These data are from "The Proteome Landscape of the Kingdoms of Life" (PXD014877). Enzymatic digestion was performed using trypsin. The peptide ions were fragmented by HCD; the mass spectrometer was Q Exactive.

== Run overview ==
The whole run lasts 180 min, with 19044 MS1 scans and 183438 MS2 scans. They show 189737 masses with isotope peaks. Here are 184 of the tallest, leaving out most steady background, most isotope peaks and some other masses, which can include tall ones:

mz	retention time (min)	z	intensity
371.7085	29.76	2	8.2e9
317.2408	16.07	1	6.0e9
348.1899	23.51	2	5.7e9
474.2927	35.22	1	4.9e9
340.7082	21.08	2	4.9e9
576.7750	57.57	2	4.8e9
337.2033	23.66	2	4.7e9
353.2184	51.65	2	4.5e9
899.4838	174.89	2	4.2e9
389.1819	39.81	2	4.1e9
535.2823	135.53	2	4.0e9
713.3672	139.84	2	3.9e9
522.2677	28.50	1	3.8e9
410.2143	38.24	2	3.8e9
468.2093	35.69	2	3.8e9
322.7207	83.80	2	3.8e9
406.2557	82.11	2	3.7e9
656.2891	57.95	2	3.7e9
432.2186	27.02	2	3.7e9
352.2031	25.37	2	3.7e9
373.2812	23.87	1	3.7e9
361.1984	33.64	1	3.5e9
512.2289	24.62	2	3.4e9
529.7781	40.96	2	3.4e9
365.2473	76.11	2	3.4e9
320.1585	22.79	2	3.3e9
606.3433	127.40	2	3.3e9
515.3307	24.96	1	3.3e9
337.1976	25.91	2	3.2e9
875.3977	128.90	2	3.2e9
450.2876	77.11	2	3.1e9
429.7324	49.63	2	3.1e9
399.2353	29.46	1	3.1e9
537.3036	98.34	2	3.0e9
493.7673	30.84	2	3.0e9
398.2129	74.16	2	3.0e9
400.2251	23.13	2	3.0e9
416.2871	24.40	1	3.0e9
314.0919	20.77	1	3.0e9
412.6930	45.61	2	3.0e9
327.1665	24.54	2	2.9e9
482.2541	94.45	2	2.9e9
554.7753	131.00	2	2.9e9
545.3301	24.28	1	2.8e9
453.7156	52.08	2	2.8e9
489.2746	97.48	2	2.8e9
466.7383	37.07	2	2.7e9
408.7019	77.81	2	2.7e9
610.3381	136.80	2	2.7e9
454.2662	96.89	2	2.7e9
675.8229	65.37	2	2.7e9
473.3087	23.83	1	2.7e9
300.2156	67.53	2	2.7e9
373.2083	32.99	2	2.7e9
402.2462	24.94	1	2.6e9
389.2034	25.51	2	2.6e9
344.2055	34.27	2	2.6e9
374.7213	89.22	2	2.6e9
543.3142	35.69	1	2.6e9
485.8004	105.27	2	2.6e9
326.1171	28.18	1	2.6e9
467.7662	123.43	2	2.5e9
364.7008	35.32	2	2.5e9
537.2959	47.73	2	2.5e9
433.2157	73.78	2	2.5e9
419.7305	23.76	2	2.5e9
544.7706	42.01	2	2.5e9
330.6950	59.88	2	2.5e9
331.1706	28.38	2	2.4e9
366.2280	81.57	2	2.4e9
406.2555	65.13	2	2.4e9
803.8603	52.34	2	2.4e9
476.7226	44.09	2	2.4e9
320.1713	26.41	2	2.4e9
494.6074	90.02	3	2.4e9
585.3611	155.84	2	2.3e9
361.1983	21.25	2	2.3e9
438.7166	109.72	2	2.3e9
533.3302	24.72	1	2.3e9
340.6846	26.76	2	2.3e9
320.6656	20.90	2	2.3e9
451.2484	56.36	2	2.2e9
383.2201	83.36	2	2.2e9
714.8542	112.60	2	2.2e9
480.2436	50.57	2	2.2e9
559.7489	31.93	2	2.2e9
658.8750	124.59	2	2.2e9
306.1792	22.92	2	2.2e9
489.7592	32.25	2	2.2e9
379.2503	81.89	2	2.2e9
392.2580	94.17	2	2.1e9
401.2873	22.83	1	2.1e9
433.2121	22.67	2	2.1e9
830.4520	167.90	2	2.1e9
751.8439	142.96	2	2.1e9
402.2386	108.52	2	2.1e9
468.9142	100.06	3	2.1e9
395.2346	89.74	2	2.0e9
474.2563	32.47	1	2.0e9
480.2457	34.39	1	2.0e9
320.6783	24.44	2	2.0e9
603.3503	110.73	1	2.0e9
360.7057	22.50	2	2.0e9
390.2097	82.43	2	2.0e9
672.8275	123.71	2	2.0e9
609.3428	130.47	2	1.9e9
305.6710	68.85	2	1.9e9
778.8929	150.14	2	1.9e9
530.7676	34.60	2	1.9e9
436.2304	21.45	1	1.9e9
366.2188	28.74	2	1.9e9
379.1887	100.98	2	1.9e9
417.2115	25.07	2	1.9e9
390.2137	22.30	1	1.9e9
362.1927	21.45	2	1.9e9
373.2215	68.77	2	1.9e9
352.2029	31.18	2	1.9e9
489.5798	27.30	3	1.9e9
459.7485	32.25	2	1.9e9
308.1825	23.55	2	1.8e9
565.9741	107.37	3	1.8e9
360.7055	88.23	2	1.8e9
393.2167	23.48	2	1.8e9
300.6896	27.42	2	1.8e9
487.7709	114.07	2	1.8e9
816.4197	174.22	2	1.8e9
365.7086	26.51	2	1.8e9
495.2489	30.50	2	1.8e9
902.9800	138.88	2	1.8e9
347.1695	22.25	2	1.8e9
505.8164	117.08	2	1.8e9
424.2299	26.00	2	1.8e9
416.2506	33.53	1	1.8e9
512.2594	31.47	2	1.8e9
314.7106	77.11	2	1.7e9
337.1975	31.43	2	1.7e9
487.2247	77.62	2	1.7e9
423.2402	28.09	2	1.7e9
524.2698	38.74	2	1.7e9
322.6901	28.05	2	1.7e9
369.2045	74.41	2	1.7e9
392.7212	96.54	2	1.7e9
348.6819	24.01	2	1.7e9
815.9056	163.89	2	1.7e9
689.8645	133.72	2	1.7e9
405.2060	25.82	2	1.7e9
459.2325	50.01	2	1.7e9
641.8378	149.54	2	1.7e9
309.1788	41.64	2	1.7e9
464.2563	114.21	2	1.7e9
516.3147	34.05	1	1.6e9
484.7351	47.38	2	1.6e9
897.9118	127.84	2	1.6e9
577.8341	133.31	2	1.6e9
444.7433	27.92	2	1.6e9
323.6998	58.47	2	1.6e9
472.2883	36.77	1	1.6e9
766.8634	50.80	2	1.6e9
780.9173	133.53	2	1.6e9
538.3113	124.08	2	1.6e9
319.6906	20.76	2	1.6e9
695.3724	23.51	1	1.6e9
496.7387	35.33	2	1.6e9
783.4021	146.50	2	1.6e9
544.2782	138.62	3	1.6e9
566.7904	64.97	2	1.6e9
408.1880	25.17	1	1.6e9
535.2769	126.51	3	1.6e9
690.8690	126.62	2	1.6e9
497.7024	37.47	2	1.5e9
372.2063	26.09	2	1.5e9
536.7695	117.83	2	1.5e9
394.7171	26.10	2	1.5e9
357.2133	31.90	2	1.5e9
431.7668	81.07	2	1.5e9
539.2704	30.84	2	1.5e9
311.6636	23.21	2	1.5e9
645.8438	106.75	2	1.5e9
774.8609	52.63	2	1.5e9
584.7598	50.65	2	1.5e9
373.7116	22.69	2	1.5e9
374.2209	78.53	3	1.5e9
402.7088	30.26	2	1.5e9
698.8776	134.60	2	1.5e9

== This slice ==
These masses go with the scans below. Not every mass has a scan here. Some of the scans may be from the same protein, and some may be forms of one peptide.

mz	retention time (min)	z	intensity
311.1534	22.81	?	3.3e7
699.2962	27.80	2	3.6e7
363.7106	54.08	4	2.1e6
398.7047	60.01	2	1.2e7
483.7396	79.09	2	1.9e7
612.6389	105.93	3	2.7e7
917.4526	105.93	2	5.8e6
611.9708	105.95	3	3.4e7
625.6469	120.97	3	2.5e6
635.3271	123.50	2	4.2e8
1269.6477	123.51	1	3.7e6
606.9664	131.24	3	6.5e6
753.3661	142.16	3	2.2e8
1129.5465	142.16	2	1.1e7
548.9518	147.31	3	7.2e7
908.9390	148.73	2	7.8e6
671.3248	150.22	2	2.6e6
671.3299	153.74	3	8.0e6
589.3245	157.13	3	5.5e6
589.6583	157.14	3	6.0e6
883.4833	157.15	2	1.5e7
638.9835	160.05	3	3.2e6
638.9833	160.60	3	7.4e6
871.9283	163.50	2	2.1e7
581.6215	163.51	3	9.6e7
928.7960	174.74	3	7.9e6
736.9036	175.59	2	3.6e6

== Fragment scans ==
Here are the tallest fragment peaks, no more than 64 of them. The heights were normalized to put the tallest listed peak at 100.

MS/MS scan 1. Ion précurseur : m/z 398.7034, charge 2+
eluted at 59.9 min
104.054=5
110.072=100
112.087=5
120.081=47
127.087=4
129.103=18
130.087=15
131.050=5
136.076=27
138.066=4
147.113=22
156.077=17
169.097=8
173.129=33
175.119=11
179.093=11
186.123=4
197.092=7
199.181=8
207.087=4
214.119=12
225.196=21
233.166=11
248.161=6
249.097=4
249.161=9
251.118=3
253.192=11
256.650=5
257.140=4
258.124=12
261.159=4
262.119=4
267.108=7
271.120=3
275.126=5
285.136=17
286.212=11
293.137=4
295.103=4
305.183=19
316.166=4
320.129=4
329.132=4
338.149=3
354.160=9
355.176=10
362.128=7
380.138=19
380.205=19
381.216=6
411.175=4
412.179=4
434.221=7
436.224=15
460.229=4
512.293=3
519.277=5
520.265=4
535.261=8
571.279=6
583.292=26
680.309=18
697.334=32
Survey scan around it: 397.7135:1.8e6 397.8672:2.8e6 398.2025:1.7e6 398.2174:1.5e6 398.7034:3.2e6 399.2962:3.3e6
Match: VNFMGTK
Assignment confidence: confident, 98%
Fragment annotation: {"104.054": "imm. M", "120.081": "imm. F", "129.103": "y1-H2O+", "130.087": "y1-NH3+", "147.113": "y1+", "186.123": "a2+", "197.092": "b2-NH3+", "214.119": "b2+", "248.161": "y2+", "305.183": "y3+", "436.224": "y4+", "583.292": "y5+", "680.309": "y6-NH3+", "697.334": "y6+"}

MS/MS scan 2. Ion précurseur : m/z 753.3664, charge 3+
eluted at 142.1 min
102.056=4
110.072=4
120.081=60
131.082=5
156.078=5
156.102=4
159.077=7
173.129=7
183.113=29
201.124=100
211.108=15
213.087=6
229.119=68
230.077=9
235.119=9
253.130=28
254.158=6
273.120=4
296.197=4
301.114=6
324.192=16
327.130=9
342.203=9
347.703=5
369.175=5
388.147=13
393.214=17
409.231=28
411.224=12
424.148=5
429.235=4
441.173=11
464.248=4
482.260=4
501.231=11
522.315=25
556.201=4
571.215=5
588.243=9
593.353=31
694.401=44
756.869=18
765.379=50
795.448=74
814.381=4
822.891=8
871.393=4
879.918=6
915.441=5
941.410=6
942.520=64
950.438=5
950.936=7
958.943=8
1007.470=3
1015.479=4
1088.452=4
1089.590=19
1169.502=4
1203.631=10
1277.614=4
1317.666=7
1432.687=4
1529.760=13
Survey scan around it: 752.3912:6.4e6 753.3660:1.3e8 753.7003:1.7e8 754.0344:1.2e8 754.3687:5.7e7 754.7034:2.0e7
Match: EVLSANDPDNNFFTTAIRPH
Assignment confidence: confident, 99%
Fragment annotation: {"102.056": "a1+", "110.072": "imm. H", "120.081": "imm. F", "131.082": "int. SA-CO", "156.078": "y1+", "159.077": "int. SA", "201.124": "a2+", "211.108": "b2-H2O+", "213.087": "int. DP", "229.119": "b2+", "230.077": "int. ND", "235.119": "y2-H2O+", "253.130": "y2+", "273.120": "int. SAN", "301.114": "int. AND", "324.192": "b3-H2O+", "327.130": "int. NDP", "342.203": "b3+", "347.703": "y6++", "388.147": "int. SAND", "409.231": "y3+", "411.224": "b4-H2O+", "429.235": "b4+", "441.173": "int. PDNN", "482.260": "b5-H2O+", "522.315": "y4+", "588.243": "int. PDNNF", "593.353": "y5+", "694.401": "y6+", "756.869": "y13-NH3++", "765.379": "y13++", "795.448": "y7+", "814.381": "y14-NH3++", "822.891": "y14++", "871.393": "y15-NH3++", "879.918": "y15++", "915.441": "y16++", "941.410": "b9+", "942.520": "y8+", "950.438": "y17-NH3++", "950.936": "y17-NH3++ 13C", "958.943": "y17++", "1015.479": "y18++", "1089.590": "y9+", "1169.502": "b11+", "1203.631": "y10+", "1317.666": "y11+", "1432.687": "y12+", "1529.760": "y13+"}

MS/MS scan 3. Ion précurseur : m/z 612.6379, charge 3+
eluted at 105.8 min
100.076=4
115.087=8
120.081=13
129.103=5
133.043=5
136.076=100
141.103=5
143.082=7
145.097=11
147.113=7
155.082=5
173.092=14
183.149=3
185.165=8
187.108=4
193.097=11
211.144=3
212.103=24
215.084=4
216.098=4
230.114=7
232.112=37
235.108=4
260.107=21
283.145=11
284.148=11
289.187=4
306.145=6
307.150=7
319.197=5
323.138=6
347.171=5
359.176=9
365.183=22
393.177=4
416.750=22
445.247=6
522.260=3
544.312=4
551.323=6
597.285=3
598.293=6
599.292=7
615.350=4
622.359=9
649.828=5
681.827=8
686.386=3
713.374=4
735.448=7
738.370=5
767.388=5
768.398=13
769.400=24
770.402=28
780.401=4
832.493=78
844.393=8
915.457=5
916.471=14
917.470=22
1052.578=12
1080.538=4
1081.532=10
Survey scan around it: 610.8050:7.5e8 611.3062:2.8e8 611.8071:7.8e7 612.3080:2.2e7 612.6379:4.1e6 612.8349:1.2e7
Match: C(+57.02)VVIGGSGFLGQHM(+15.99)VEK via the M+2 peak
Assignment confidence: leaning, 70%
Other candidates: anything else [doubtful, 30%]
Fragment annotation: {"120.081": "imm. F", "129.103": "y1-H2O+", "133.043": "a1+", "147.113": "y1+", "232.112": "a2+", "260.107": "b2+", "359.176": "b3+", "522.260": "y4+", "649.828": "y13-CH4SO++", "681.827": "y13++", "738.370": "y14++", "780.401": "y7-CH4SO+", "844.393": "y7+"}

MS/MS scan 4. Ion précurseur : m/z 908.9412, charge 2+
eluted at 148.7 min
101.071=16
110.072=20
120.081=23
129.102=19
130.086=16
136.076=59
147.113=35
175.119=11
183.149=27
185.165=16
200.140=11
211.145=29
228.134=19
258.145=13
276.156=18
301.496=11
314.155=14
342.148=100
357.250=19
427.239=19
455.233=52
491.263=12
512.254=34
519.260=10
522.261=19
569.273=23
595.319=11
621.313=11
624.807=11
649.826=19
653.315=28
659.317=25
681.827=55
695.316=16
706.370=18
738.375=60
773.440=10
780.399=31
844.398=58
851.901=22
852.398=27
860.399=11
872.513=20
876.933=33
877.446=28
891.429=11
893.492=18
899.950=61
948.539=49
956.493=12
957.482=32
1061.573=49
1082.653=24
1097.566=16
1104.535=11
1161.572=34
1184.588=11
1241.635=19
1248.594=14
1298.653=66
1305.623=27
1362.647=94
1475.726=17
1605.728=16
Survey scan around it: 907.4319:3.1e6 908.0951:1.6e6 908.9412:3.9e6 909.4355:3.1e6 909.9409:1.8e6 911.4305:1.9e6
Match: C(+39.99)VVIGGSGFLGQHM(+15.99)VEK
Assignment confidence: leaning, 70%
Other candidates: anything else [doubtful, 30%]
Fragment annotation: {"101.071": "imm. Q", "110.072": "imm. H", "120.081": "imm. F", "129.102": "y1-H2O+", "130.086": "y1-NH3+", "147.113": "y1+", "228.134": "int. IGG", "258.145": "y2-H2O+", "276.156": "y2+", "314.155": "a3+", "342.148": "b3+", "427.239": "a4+", "455.233": "b4+", "512.254": "b5+", "522.261": "y4+", "569.273": "b6+", "595.319": "y5-CH4SO+", "624.807": "y11++", "649.826": "y13-CH4SO++", "653.315": "y12++", "659.317": "y5+", "681.827": "y13++", "695.316": "b8-H2O+", "706.370": "y14-CH4SO++", "738.375": "y14++", "780.399": "y7-CH4SO+", "844.398": "y7+", "860.399": "b9+", "957.482": "y8+", "1161.572": "y10+", "1241.635": "y12-CH4SO+", "1248.594": "y11+", "1298.653": "y13-CH4SO+", "1305.623": "y12+", "1362.647": "y13+", "1475.726": "y14+"}

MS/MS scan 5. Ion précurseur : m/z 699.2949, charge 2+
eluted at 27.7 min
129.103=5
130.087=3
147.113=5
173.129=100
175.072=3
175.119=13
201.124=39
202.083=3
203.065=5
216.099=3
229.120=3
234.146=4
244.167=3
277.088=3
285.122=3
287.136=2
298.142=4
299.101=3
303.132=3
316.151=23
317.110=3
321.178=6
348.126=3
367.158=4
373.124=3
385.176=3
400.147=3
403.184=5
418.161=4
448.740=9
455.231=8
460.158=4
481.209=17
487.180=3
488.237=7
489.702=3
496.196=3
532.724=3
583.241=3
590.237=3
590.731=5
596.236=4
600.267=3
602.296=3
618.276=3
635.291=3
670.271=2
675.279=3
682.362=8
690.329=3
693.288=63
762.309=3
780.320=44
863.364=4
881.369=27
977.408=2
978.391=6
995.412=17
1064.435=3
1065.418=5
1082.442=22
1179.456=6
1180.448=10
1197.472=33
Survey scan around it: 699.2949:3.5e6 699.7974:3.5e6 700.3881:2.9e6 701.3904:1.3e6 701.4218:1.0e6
Match: SLDSNTSPDC(+57.02)SSK
Assignment confidence: confident, 99%
Fragment annotation: {"129.103": "y1-H2O+", "130.087": "y1-NH3+", "147.113": "y1+", "173.129": "a2+", "175.072": "int. SS", "201.124": "b2+", "202.083": "int. SN", "203.065": "int. DS", "216.099": "int. NT", "229.120": "int. LD", "234.146": "y2+", "285.122": "int. SNT-H2O", "298.142": "b3-H2O+", "299.101": "int. DSN-H2O", "303.132": "int. SNT", "316.151": "b3+", "317.110": "int. DSN", "321.178": "y3+", "385.176": "b4-H2O+", "403.184": "b4+", "418.161": "int. DSNT", "481.209": "y4+", "532.724": "y10-H2O++", "590.237": "y11-H2O++", "590.731": "y11-NH3++", "596.236": "y5+", "600.267": "b6-H2O+", "618.276": "b6+", "675.279": "y6-H2O+", "693.288": "y6+", "762.309": "y7-H2O+", "780.320": "y7+", "863.364": "y8-H2O+", "881.369": "y8+", "977.408": "y9-H2O+", "978.391": "y9-NH3+", "995.412": "y9+", "1064.435": "y10-H2O+", "1065.418": "y10-NH3+", "1082.442": "y10+", "1179.456": "y11-H2O+", "1180.448": "y11-NH3+", "1197.472": "y11+"}

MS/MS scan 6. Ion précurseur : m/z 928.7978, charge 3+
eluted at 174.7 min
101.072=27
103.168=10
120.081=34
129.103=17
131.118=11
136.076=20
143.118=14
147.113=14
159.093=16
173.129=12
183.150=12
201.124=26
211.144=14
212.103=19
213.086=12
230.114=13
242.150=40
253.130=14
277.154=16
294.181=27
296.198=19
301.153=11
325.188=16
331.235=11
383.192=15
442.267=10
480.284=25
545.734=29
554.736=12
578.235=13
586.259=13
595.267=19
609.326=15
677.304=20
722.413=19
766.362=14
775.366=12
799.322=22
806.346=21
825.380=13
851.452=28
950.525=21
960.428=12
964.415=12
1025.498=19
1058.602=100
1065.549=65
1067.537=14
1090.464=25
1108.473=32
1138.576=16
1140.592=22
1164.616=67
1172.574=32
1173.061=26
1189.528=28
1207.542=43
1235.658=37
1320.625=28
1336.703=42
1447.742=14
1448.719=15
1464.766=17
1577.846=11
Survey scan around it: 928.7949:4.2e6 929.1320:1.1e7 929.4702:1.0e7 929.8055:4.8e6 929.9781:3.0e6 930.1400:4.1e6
Match: GYGHYVEGTGSVLQTAVDVELESVFK
Assignment confidence: confident, 99%
Fragment annotation: {"101.072": "imm. Q", "120.081": "imm. F", "129.103": "y1-H2O+", "136.076": "imm. Y", "147.113": "y1+", "212.103": "int. QT-H2O", "230.114": "int. QT", "242.150": "int. LQ", "277.154": "y2-NH3+", "294.181": "y2+", "301.153": "int. QTA", "442.267": "int. VLQT", "480.284": "y4+", "545.734": "b11-H2O++", "554.736": "b11++", "578.235": "b5+", "595.267": "b12-H2O++", "609.326": "y5+", "677.304": "b6+", "722.413": "y6+", "766.362": "b15-H2O++", "775.366": "b15++", "806.346": "b7+", "851.452": "y7+", "950.525": "y8+", "964.415": "b9+", "1065.549": "y9+", "1090.464": "b11-H2O+", "1108.473": "b11+", "1164.616": "y10+", "1189.528": "b12-H2O+", "1207.542": "b12+", "1235.658": "y11+", "1320.625": "b13+", "1336.703": "y12+", "1447.742": "y13-NH3+", "1464.766": "y13+", "1577.846": "y14+"}

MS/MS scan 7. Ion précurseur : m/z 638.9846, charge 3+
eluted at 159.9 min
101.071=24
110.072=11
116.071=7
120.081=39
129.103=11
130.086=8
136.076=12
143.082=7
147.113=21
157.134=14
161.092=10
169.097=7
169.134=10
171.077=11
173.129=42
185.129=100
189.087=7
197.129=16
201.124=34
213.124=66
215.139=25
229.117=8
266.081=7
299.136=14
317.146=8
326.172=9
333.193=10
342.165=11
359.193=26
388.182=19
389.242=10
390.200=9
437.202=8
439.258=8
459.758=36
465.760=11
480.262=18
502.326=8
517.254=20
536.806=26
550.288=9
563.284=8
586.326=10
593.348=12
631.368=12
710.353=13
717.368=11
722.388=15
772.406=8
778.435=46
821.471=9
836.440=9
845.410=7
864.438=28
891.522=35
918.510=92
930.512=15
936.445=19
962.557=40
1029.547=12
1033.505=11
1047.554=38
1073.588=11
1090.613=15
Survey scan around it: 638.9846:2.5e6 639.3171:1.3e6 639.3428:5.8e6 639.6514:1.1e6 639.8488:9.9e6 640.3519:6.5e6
Match: EIANLHGFPPEFGFPDK
Assignment confidence: fairly confident, 90%
Fragment annotation: {"110.072": "imm. H", "120.081": "imm. F", "129.103": "y1-H2O+", "130.086": "y1-NH3+", "147.113": "y1+", "215.139": "a2+", "342.165": "y3-NH3+", "359.193": "y3+", "517.254": "y9++", "563.284": "y5+", "710.353": "y6+", "717.368": "b7-H2O+", "864.438": "b8-H2O+", "936.445": "y8+", "1033.505": "y9+"}
Apparently also in the isolation window: STQAIFEILEK [z=2] - b2+ 189.087, b3+ 317.146, b4+ 388.182, y3+ 389.242, y4+ 502.326, y5+ 631.368, y6+ 778.435, y7+ 891.522, y8+ 962.557, y9+ 1090.613

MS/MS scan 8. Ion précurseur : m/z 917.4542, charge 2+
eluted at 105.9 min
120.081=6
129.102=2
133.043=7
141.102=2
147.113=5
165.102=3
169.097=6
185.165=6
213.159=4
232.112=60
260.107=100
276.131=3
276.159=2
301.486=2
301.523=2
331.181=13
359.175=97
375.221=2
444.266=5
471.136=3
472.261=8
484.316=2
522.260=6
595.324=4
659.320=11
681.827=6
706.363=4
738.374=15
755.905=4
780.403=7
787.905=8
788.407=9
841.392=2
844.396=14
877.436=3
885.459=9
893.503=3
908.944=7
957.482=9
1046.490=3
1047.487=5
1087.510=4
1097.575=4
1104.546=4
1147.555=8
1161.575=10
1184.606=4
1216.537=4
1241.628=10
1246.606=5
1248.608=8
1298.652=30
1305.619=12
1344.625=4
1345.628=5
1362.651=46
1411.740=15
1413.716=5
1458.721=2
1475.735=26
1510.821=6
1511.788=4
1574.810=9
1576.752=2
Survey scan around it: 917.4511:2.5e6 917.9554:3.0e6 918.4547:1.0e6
Match: C(+57.02)VVIGGSGFLGQHM(+15.99)VEK
Assignment confidence: confident, 99%
Fragment annotation: {"120.081": "imm. F", "129.102": "y1-H2O+", "133.043": "a1+", "147.113": "y1+", "185.165": "int. VI-CO", "213.159": "int. VI", "232.112": "a2+", "260.107": "b2+", "276.159": "y2+", "331.181": "a3+", "359.175": "b3+", "375.221": "y3+", "444.266": "a4+", "472.261": "b4+", "522.260": "y4+", "595.324": "y5-CH4SO+", "659.320": "y5+", "681.827": "y13++", "738.374": "y14++", "755.905": "y15-CH4SO++", "780.403": "y7-CH4SO+", "787.905": "y15++", "788.407": "y15++ 13C", "844.396": "y7+", "877.436": "b9+", "885.459": "prec-CH4SO++", "908.944": "prec-NH3++", "957.482": "y8+", "1097.575": "y10-CH4SO+", "1104.546": "y9+", "1161.575": "y10+", "1184.606": "y11-CH4SO+", "1241.628": "y12-CH4SO+", "1248.608": "y11+", "1298.652": "y13-CH4SO+", "1305.619": "y12+", "1344.625": "y13-H2O+", "1345.628": "y13-NH3+", "1362.651": "y13+", "1411.740": "y14-CH4SO+", "1458.721": "y14-NH3+", "1475.735": "y14+", "1574.810": "y15+"}

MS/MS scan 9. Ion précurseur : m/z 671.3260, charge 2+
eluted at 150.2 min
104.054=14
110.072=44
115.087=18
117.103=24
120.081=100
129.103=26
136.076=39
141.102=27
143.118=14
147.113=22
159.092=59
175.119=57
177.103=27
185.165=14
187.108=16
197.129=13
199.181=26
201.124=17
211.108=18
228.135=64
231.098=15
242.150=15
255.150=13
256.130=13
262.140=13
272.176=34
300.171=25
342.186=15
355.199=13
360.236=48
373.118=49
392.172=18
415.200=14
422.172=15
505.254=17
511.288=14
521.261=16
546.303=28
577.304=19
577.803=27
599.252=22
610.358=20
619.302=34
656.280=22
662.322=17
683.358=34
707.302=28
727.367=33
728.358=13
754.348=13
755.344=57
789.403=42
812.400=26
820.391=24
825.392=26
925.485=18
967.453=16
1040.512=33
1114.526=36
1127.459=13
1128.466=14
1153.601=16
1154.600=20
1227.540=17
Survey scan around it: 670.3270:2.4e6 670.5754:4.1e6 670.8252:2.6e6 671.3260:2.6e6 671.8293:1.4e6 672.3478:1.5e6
Match: VQFFLGDLC(+57.02)N(+0.98)K
Assignment confidence: confident, 99%
Fragment annotation: {"120.081": "imm. F", "129.103": "y1-H2O+", "147.113": "y1+", "211.108": "b2-NH3+", "228.135": "b2+", "262.140": "y2+", "422.172": "y3+", "662.322": "prec-H2O++", "707.302": "y6+", "789.403": "b7-H2O+", "820.391": "y7+", "967.453": "y8+", "1114.526": "y9+"}

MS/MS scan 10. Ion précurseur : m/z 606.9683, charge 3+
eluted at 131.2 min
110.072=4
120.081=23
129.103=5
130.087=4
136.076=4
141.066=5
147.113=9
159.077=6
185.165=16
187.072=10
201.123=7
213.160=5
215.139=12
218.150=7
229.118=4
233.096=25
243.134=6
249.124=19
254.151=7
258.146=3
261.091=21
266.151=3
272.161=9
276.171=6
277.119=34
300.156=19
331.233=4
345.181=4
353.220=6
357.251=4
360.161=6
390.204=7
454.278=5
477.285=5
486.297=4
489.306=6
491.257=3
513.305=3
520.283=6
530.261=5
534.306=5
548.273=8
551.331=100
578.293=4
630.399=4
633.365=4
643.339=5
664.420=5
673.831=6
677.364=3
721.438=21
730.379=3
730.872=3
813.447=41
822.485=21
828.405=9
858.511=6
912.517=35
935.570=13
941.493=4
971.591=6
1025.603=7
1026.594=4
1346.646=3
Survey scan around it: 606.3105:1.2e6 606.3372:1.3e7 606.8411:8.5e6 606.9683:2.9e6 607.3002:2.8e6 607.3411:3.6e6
Match: C(+57.02)VVIGGSGFLGQHMVEK via the M+1 peak
Assignment confidence: leaning, 65%
Other candidates: anything else [doubtful, 35%]
Fragment annotation: {"110.072": "imm. H", "120.081": "imm. F", "129.103": "y1-H2O+", "130.087": "y1-NH3+", "147.113": "y1+", "258.146": "y2-H2O+", "673.831": "y13++", "730.379": "y14++", "828.405": "y7+", "941.493": "y8+", "1346.646": "y13+"}

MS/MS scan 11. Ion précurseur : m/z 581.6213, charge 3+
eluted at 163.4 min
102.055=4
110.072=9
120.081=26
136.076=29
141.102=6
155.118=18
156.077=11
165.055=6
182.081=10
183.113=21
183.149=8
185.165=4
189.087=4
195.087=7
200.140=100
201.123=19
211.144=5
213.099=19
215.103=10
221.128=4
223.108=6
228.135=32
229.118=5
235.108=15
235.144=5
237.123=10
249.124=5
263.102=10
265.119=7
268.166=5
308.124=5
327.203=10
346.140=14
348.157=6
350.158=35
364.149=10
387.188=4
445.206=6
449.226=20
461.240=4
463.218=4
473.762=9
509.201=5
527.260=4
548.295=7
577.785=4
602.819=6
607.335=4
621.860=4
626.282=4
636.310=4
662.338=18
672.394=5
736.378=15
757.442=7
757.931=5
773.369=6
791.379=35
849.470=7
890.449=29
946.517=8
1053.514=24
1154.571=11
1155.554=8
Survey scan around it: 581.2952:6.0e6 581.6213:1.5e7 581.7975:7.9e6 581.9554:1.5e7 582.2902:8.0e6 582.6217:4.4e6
Match: NLVDFTYVENVVHGH
Assignment confidence: confident, 99%
Fragment annotation: {"102.055": "imm. E", "110.072": "imm. H", "120.081": "imm. F", "136.076": "imm. Y", "156.077": "y1+", "195.087": "y2-H2O+", "200.140": "a2+", "201.123": "int. VE-CO", "213.099": "y2+", "215.103": "int. VD", "221.128": "int. FT-CO", "228.135": "b2+", "229.118": "int. VE", "235.108": "int. DF-CO", "237.123": "int. TY-CO", "249.124": "int. FT", "263.102": "int. DF", "265.119": "int. TY", "327.203": "b3+", "346.140": "int. DFT-H2O", "350.158": "y3+", "364.149": "int. DFT", "387.188": "y7-H2O++", "449.226": "y4+", "463.218": "int. VDFT", "527.260": "y9++", "548.295": "y5+", "577.785": "y10++", "662.338": "y6+", "773.369": "y7-H2O+", "791.379": "y7+", "890.449": "y8+", "1053.514": "y9+", "1154.571": "y10+"}

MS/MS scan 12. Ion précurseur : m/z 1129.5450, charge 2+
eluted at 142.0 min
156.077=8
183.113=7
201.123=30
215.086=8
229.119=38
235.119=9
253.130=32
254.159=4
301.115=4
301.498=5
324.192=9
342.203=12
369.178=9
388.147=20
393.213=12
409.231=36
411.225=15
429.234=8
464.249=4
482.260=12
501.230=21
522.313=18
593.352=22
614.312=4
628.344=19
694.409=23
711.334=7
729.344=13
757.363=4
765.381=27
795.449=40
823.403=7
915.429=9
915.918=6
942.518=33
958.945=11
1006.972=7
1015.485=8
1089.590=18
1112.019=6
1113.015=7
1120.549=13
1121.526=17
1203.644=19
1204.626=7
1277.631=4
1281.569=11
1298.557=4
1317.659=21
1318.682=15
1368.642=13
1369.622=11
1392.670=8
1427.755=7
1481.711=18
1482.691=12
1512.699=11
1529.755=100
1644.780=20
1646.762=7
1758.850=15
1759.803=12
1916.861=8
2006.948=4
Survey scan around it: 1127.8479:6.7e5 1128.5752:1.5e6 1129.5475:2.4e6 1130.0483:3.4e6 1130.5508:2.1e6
The same neutral mass as scan 2, in a different charge state and at about the same time. The peaks in common include that scan's y9+, y10+, y11+, y13+, y13++, y16++, y17++ and y18++.
Match: EVLSANDPDNNFFTTAIRPH
Assignment confidence: confident, 99%
Fragment annotation: {"156.077": "y1+", "201.123": "a2+", "229.119": "b2+", "235.119": "y2-H2O+", "253.130": "y2+", "301.115": "int. AND", "324.192": "b3-H2O+", "342.203": "b3+", "388.147": "int. SAND", "409.231": "y3+", "411.225": "b4-H2O+", "429.234": "b4+", "482.260": "b5-H2O+", "522.313": "y4+", "593.352": "y5+", "614.312": "b6+", "694.409": "y6+", "711.334": "b7-H2O+", "729.344": "b7+", "765.381": "y13++", "795.449": "y7+", "915.429": "y16++", "942.518": "y8+", "958.945": "y17++", "1006.972": "y18-NH3++", "1015.485": "y18++", "1089.590": "y9+", "1120.549": "prec-H2O++", "1203.644": "y10+", "1298.557": "b12-H2O+", "1317.659": "y11+", "1529.755": "y13+", "1644.780": "y14+"}

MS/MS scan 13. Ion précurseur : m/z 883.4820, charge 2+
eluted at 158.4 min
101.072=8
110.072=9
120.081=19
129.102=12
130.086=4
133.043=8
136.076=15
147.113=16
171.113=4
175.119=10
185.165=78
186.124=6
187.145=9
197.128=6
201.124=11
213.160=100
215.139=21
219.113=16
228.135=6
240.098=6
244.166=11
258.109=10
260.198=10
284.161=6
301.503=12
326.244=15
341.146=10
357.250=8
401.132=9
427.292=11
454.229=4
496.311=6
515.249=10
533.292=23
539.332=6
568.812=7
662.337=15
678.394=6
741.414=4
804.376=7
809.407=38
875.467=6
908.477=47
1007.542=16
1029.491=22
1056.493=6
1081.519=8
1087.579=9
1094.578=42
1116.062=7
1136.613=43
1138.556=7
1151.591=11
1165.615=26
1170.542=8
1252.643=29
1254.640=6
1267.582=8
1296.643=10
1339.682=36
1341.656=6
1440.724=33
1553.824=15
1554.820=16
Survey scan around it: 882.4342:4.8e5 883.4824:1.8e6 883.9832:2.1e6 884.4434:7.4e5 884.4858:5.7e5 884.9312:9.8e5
Match: LVLTSSASVVFEGTDIK
Assignment confidence: confident, 99%
Fragment annotation: {"120.081": "imm. F", "129.102": "y1-H2O+", "130.086": "y1-NH3+", "147.113": "y1+", "185.165": "a2+", "187.145": "int. LT-CO", "197.128": "int. LT-H2O", "213.160": "b2+", "215.139": "int. LT", "260.198": "y2+", "326.244": "b3+", "427.292": "b4+", "496.311": "b5-H2O+", "533.292": "y5+", "662.337": "y6+", "741.414": "b8-H2O+", "809.407": "y7+", "908.477": "y8+", "1007.542": "y9+", "1094.578": "y10+", "1165.615": "y11+", "1252.643": "y12+", "1339.682": "y13+", "1440.724": "y14+", "1553.824": "y15+", "1554.820": "y15+ 13C"}

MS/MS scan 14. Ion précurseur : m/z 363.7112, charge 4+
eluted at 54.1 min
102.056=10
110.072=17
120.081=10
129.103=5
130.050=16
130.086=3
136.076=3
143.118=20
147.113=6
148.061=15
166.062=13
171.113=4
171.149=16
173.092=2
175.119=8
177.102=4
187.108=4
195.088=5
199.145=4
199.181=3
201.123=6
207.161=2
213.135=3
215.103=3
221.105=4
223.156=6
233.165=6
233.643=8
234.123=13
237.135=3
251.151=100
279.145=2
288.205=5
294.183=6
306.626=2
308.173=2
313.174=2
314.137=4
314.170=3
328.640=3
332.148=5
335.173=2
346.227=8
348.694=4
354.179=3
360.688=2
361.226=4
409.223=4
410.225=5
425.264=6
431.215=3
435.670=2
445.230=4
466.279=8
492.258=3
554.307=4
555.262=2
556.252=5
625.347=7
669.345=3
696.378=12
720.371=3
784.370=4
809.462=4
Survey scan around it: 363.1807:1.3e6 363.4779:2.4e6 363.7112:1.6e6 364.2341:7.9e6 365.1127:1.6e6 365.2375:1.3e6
Match: VVHGHILAAEHLR
Assignment confidence: confident, 99%
Fragment annotation: {"102.056": "imm. E", "110.072": "imm. H", "171.149": "a2+", "175.119": "y1+", "199.145": "b2+", "213.135": "y3++", "288.205": "y2+", "313.174": "y5++", "348.694": "y6++", "425.264": "y3+", "554.307": "y4+", "625.347": "y5+", "696.378": "y6+", "809.462": "y7+"}

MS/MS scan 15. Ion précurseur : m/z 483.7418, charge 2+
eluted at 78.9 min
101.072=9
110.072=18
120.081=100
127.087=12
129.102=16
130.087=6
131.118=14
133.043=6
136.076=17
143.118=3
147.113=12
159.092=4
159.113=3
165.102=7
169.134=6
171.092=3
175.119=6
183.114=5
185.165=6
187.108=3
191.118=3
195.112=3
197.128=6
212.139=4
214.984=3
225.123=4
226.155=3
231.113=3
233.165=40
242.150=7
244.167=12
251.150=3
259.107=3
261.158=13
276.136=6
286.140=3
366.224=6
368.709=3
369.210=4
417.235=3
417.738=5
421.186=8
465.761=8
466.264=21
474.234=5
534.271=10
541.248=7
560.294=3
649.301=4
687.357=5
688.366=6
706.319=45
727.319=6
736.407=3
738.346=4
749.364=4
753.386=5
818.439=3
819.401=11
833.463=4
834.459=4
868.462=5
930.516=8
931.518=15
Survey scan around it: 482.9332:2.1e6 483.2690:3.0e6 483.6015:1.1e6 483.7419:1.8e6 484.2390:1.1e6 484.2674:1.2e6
Match: FLGDLC(+57.02)NK
Assignment confidence: fairly confident, 90%
Fragment annotation: {"120.081": "imm. F", "129.102": "y1-H2O+", "130.087": "y1-NH3+", "133.043": "imm. C(cam)", "147.113": "y1+", "233.165": "a2+", "261.158": "b2+", "286.140": "int. LGD", "421.186": "y3+", "534.271": "y4+", "649.301": "y5+", "706.319": "b6+", "819.401": "y7+"}

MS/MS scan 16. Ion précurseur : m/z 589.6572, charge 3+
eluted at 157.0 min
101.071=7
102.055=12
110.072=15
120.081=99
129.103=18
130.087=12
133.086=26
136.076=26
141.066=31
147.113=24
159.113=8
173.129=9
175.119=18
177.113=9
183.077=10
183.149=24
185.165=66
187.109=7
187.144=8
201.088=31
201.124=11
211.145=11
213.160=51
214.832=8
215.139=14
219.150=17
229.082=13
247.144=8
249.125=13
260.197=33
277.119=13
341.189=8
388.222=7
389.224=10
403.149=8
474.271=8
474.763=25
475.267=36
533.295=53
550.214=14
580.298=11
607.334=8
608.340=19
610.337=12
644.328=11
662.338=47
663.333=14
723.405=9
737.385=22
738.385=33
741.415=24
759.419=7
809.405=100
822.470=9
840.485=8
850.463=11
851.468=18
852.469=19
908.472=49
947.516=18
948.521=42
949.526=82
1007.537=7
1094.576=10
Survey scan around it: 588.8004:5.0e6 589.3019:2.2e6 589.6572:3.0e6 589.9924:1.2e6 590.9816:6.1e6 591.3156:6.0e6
Match: LVLTSSASVVFEGTDIK via the M+1 peak
Assignment confidence: confident, 99%
Fragment annotation: {"102.055": "imm. E", "120.081": "imm. F", "129.103": "y1-H2O+", "130.087": "y1-NH3+", "147.113": "y1+", "159.113": "int. SV-CO", "185.165": "a2+", "187.109": "int. SV", "187.144": "int. LT-CO", "213.160": "b2+", "215.139": "int. LT", "219.150": "int. VF-CO", "247.144": "int. VF", "249.125": "int. FE-CO", "260.197": "y2+", "277.119": "int. FE", "403.149": "int. EGTD", "533.295": "y5+", "644.328": "y6-H2O+", "662.338": "y6+", "741.415": "b8-H2O+", "759.419": "b8+", "809.405": "y7+", "840.485": "b9-H2O+", "908.472": "y8+", "1007.537": "y9+", "1094.576": "y10+"}

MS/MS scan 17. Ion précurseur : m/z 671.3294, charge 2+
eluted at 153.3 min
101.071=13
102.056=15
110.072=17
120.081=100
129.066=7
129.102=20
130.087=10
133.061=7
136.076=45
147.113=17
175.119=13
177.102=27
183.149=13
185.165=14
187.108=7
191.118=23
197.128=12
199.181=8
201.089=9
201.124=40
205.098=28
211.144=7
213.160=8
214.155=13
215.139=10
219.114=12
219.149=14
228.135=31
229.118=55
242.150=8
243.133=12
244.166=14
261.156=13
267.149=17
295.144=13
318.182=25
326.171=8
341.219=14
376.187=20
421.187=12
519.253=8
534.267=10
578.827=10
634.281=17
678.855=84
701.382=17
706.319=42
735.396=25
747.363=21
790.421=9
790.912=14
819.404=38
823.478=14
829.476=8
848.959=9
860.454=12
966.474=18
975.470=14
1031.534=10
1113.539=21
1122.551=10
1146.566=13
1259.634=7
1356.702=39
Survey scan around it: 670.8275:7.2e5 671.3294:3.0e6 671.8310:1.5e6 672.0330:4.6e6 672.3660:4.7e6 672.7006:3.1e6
Against scan 15, this peptide measures about 375.18 Da heavier. The peaks in common include that scan's y1+, y3+, y4+ and y7+.
Match: VQ(+0.98)FFLGDLC(+57.02)NK
Assignment confidence: confident, 99%
Fragment annotation: {"120.081": "imm. F", "129.102": "y1-H2O+", "130.087": "y1-NH3+", "147.113": "y1+", "201.124": "a2+", "229.118": "b2+", "261.156": "y2+", "318.182": "int. FLG", "376.187": "b3+", "421.187": "y3+", "534.267": "y4+", "706.319": "y6+", "819.404": "y7+", "966.474": "y8+", "1113.539": "y9+"}

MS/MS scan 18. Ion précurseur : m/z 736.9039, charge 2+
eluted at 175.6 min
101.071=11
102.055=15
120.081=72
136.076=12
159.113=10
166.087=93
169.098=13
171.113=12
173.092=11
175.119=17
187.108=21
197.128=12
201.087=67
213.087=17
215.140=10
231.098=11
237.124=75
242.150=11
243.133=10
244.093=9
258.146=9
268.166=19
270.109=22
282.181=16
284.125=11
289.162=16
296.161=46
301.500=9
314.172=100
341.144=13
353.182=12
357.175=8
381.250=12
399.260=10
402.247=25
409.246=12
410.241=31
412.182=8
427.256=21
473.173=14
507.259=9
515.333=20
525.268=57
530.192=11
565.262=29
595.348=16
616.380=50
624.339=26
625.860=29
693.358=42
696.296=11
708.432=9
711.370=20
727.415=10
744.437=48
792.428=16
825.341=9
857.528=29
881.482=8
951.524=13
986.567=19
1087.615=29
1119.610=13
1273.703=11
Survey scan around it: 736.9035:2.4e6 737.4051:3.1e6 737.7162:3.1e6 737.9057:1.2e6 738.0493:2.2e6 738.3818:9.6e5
Match: EALLPALQDVSVAF
Assignment confidence: confident, 99%
Fragment annotation: {"101.071": "imm. Q", "102.055": "a1+", "120.081": "imm. F", "166.087": "y1+", "173.092": "a2+", "201.087": "b2+", "237.124": "y2+", "258.146": "int. SVA", "282.181": "int. LPA", "296.161": "b3-H2O+", "314.172": "b3+", "357.175": "int. LQD", "399.260": "a4+", "409.246": "b4-H2O+", "410.241": "int. PALQ", "427.256": "b4+", "525.268": "int. PALQD", "595.348": "b6+", "624.339": "int. PALQDV", "708.432": "b7+", "951.524": "b9+", "1119.610": "b11-H2O+"}

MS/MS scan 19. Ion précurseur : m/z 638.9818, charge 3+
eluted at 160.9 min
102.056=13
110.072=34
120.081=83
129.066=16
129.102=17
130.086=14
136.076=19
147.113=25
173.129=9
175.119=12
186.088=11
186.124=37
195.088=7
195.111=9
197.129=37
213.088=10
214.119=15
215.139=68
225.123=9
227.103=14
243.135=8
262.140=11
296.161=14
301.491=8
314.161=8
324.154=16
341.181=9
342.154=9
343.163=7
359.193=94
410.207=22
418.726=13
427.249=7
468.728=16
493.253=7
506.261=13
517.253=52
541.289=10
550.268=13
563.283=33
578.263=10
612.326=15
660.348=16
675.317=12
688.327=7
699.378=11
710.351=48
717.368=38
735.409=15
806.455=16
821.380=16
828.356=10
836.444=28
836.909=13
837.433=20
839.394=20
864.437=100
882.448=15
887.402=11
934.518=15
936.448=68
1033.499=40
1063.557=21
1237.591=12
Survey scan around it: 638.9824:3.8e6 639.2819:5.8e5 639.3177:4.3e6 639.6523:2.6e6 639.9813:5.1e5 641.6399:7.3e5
The same precursor as scan 7. Recurring here: scan 7's y1+, y3+, y5+, y6+, y8+, y9+ and y9++.
Match: EIANLHGFPPEFGFPDK
Assignment confidence: confident, 99%
Fragment annotation: {"102.056": "a1+", "110.072": "imm. H", "120.081": "imm. F", "129.102": "y1-H2O+", "130.086": "y1-NH3+", "147.113": "y1+", "186.088": "int. AN", "195.088": "int. HG", "213.088": "int. PD", "215.139": "a2+", "225.123": "b2-H2O+", "227.103": "int. PE", "243.135": "b2+", "262.140": "y2+", "296.161": "b3-H2O+", "324.154": "int. PPE", "341.181": "y3-H2O+", "342.154": "int. HGF", "359.193": "y3+", "410.207": "b4-H2O+", "468.728": "y8++", "506.261": "y4+", "517.253": "y9++", "563.283": "y5+", "578.263": "int. PEFGF", "660.348": "b6-H2O+", "675.317": "int. PPEFGF", "710.351": "y6+", "717.368": "b7-H2O+", "821.380": "y7-H2O+", "836.909": "y15++", "839.394": "y7+", "864.437": "b8-H2O+", "882.448": "b8+", "936.448": "y8+", "1033.499": "y9+", "1237.591": "y11+"}

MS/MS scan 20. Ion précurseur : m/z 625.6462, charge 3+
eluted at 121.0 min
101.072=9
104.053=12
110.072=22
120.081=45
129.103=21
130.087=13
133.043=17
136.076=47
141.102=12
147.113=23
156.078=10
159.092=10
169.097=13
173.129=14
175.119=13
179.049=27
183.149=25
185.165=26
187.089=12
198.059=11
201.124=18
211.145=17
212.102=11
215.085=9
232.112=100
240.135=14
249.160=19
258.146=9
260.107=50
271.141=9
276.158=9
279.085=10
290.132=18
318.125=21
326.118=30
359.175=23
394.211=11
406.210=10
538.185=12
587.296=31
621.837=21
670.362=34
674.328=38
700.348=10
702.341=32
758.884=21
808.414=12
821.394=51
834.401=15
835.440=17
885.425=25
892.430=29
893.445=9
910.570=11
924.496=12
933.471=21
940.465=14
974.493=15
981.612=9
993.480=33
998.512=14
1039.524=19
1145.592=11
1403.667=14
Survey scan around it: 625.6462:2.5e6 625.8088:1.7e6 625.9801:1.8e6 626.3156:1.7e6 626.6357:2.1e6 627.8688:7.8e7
Compared with scan 8, this peptide measures about 41.02 Da heavier. Shared peaks include that scan's b2+, b3+, y1+ and y2+. Moved by the same mass: scan 8's y5+ to 700.348, y7+ to 885.425, y8+ to 998.512, y9+ to 1145.592, y13+ to 1403.667.
Match: C(+57.02)VVIGGSGFLGQH(+57.02)MVEK
Assignment confidence: leaning, 65%
Other candidates: C(+57.02)VVIGGSGFLGQHM(+57.02)VEK [doubtful, 5%]; anything else [doubtful, 30%]
These differ only in where the modification sits.
Fragment annotation for the leading candidate: {"101.072": "imm. Q", "104.053": "imm. M", "110.072": "imm. H", "120.081": "imm. F", "129.103": "y1-H2O+", "130.087": "y1-NH3+", "133.043": "a1+", "147.113": "y1+", "232.112": "a2+", "258.146": "y2-H2O+", "260.107": "b2+", "276.158": "y2+", "359.175": "b3+", "700.348": "y5+", "702.341": "y13++", "758.884": "y14++", "808.414": "y15++", "885.425": "y7+", "998.512": "y8+", "1145.592": "y9+", "1403.667": "y13+"}

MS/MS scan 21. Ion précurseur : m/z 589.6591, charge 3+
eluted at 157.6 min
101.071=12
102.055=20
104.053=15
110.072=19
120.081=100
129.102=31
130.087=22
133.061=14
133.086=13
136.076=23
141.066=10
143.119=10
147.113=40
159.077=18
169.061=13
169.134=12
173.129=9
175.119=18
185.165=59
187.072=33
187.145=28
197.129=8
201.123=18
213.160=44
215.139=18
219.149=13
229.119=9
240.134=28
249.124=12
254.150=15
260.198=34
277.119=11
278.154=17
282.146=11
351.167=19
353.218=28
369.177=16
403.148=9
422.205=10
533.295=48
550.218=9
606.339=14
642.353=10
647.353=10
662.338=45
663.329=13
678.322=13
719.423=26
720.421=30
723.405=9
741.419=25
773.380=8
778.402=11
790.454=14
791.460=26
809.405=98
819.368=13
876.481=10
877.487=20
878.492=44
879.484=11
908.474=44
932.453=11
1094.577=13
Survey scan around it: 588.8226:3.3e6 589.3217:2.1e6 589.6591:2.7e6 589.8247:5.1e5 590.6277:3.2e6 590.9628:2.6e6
Match: LVLTSSASVVFEGTDIK via the M+1 peak
Assignment confidence: confident, 99%
Fragment annotation: {"102.055": "imm. E", "120.081": "imm. F", "129.102": "y1-H2O+", "130.087": "y1-NH3+", "141.066": "int. SA-H2O", "147.113": "y1+", "159.077": "int. SA", "169.061": "int. EG-H2O", "185.165": "a2+", "187.072": "int. EG", "187.145": "int. LT-CO", "197.129": "int. LT-H2O", "201.123": "int. DI-CO", "213.160": "b2+", "215.139": "int. LT", "229.119": "int. DI", "249.124": "int. FE-CO", "260.198": "y2+", "277.119": "int. FE", "403.148": "int. EGTD", "533.295": "y5+", "662.338": "y6+", "741.419": "b8-H2O+", "809.405": "y7+", "908.474": "y8+", "1094.577": "y10+"}

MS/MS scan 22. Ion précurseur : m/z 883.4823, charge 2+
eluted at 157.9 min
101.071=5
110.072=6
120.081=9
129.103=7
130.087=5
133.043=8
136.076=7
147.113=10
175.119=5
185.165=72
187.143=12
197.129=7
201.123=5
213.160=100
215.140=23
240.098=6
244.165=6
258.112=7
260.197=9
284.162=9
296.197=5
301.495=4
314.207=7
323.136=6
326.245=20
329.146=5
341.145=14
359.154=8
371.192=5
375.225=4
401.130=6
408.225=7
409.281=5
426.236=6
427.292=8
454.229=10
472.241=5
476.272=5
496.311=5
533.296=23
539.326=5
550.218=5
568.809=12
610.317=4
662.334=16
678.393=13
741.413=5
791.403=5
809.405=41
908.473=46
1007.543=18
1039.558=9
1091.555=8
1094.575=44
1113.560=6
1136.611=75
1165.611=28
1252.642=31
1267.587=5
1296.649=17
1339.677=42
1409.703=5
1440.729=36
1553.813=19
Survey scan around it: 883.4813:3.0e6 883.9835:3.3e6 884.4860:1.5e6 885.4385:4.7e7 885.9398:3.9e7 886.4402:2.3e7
The same precursor as scan 13. Shared peaks include that scan's y8+, y9+, y10+, y11+, y12+, y13+, y14+ and y15+.
Match: LVLTSSASVVFEGTDIK
Assignment confidence: confident, 99%
Fragment annotation: {"120.081": "imm. F", "129.103": "y1-H2O+", "130.087": "y1-NH3+", "147.113": "y1+", "185.165": "a2+", "187.143": "int. LT-CO", "197.129": "int. LT-H2O", "213.160": "b2+", "215.140": "int. LT", "260.197": "y2+", "296.197": "int. VLT-H2O", "314.207": "int. VLT", "326.245": "b3+", "375.225": "y3+", "409.281": "b4-H2O+", "427.292": "b4+", "476.272": "y4+", "496.311": "b5-H2O+", "533.296": "y5+", "662.334": "y6+", "741.413": "b8-H2O+", "809.405": "y7+", "908.473": "y8+", "1007.543": "y9+", "1094.575": "y10+", "1165.611": "y11+", "1252.642": "y12+", "1339.677": "y13+", "1440.729": "y14+", "1553.813": "y15+"}

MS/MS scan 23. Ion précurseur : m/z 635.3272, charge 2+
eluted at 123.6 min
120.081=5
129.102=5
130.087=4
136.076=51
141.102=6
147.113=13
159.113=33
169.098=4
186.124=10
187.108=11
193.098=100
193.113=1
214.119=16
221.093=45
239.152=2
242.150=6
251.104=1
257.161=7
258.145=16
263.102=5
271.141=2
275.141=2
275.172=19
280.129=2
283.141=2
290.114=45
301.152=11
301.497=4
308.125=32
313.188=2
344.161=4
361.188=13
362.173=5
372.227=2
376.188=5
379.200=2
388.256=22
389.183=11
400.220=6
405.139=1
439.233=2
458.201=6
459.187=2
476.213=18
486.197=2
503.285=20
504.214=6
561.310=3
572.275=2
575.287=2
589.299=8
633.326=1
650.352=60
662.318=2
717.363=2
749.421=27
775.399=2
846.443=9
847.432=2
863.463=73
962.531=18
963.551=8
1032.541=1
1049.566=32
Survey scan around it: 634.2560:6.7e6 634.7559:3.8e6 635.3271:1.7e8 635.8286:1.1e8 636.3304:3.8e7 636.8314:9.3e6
Match: GYSVNVFDIQK
Assignment confidence: confident, 99%
Fragment annotation: {"120.081": "imm. F", "129.102": "y1-H2O+", "130.087": "y1-NH3+", "136.076": "imm. Y", "147.113": "y1+", "159.113": "int. SV-CO", "169.098": "int. SV-H2O", "186.124": "int. VN-CO", "187.108": "int. SV", "193.098": "a2+", "214.119": "int. VN", "221.093": "b2+", "242.150": "int. IQ", "251.104": "int. YS", "257.161": "y2-H2O+", "258.145": "y2-NH3+", "263.102": "int. FD", "275.172": "y2+", "280.129": "a3+", "283.141": "int. SVN-H2O", "290.114": "b3-H2O+", "301.152": "int. SVN", "308.125": "b3+", "313.188": "int. VNV", "361.188": "int. NVF", "362.173": "int. VFD", "376.188": "int. FDI", "388.256": "y3+", "389.183": "b4-H2O+", "400.220": "int. SVNV", "476.213": "int. NVFD", "503.285": "y4+", "504.214": "b5-NH3+", "633.326": "y5-NH3+", "650.352": "y5+", "749.421": "y6+", "846.443": "y7-NH3+", "863.463": "y7+", "962.531": "y8+", "1032.541": "y9-NH3+", "1049.566": "y9+"}

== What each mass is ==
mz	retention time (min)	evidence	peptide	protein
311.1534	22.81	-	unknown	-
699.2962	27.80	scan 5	SLDSNTSPDC(+57.02)SSK	DNMT2
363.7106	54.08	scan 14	VVHGHILAAEHLR	NSDHL
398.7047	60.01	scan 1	VNFMGTK	NSDHL
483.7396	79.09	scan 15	FLGDLC(+57.02)NK	NSDHL
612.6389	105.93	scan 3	C(+57.02)VVIGGSGFLGQHM(+15.99)VEK via the M+2 peak (uncertain)	NSDHL, if the peptide is right
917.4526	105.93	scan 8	C(+57.02)VVIGGSGFLGQHM(+15.99)VEK	NSDHL
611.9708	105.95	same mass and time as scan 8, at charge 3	C(+57.02)VVIGGSGFLGQHM(+15.99)VEK	NSDHL
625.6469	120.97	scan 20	C(+57.02)VVIGGSGFLGQH(+57.02)MVEK (uncertain)	NSDHL, if the peptide is right
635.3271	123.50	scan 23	GYSVNVFDIQK	NSDHL
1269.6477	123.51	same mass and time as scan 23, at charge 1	GYSVNVFDIQK	NSDHL
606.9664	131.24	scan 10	C(+57.02)VVIGGSGFLGQHMVEK via the M+1 peak (uncertain)	NSDHL, if the peptide is right
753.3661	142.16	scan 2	EVLSANDPDNNFFTTAIRPH	NSDHL
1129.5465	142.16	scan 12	EVLSANDPDNNFFTTAIRPH	NSDHL
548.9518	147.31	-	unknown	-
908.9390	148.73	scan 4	C(+39.99)VVIGGSGFLGQHM(+15.99)VEK (uncertain)	NSDHL, if the peptide is right
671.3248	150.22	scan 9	VQFFLGDLC(+57.02)N(+0.98)K	NSDHL
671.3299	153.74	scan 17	VQ(+0.98)FFLGDLC(+57.02)NK	NSDHL
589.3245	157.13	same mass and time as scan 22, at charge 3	LVLTSSASVVFEGTDIK	NSDHL
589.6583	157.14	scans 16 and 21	LVLTSSASVVFEGTDIK via the M+1 peak	NSDHL
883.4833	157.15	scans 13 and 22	LVLTSSASVVFEGTDIK	NSDHL
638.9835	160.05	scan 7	EIANLHGFPPEFGFPDK	DNMT2
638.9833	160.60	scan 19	EIANLHGFPPEFGFPDK	DNMT2
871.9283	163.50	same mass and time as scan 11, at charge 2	NLVDFTYVENVVHGH	NSDHL
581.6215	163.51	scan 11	NLVDFTYVENVVHGH	NSDHL
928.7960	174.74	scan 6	GYGHYVEGTGSVLQTAVDVELESVFK	DNMT2
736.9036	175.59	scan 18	EALLPALQDVSVAF	NSDHL

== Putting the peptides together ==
- Scans 1, 2, 8, 9, 11, 12, 13, 14, 15, 16, 17, 18, 21, 22 and 23: 10 peptides of Sterol-4-alpha-carboxylate 3-dehydrogenase, decarboxylating (NSDHL, E1C279). These scans cover residues 12-28, 33-43, 50-74, 92-98, 112-128, 154-173 and 205-227 of its 346 residues. Scans 3, 4, 10 and 20 may belong here too.
- Scans 5, 6, 7 and 19: 3 peptides of tRNA (cytosine(38)-C(5))-methyltransferase (DNMT2, Q4W5Z2). These scans cover residues 213-225, 303-328 and 354-370 of its 398 residues.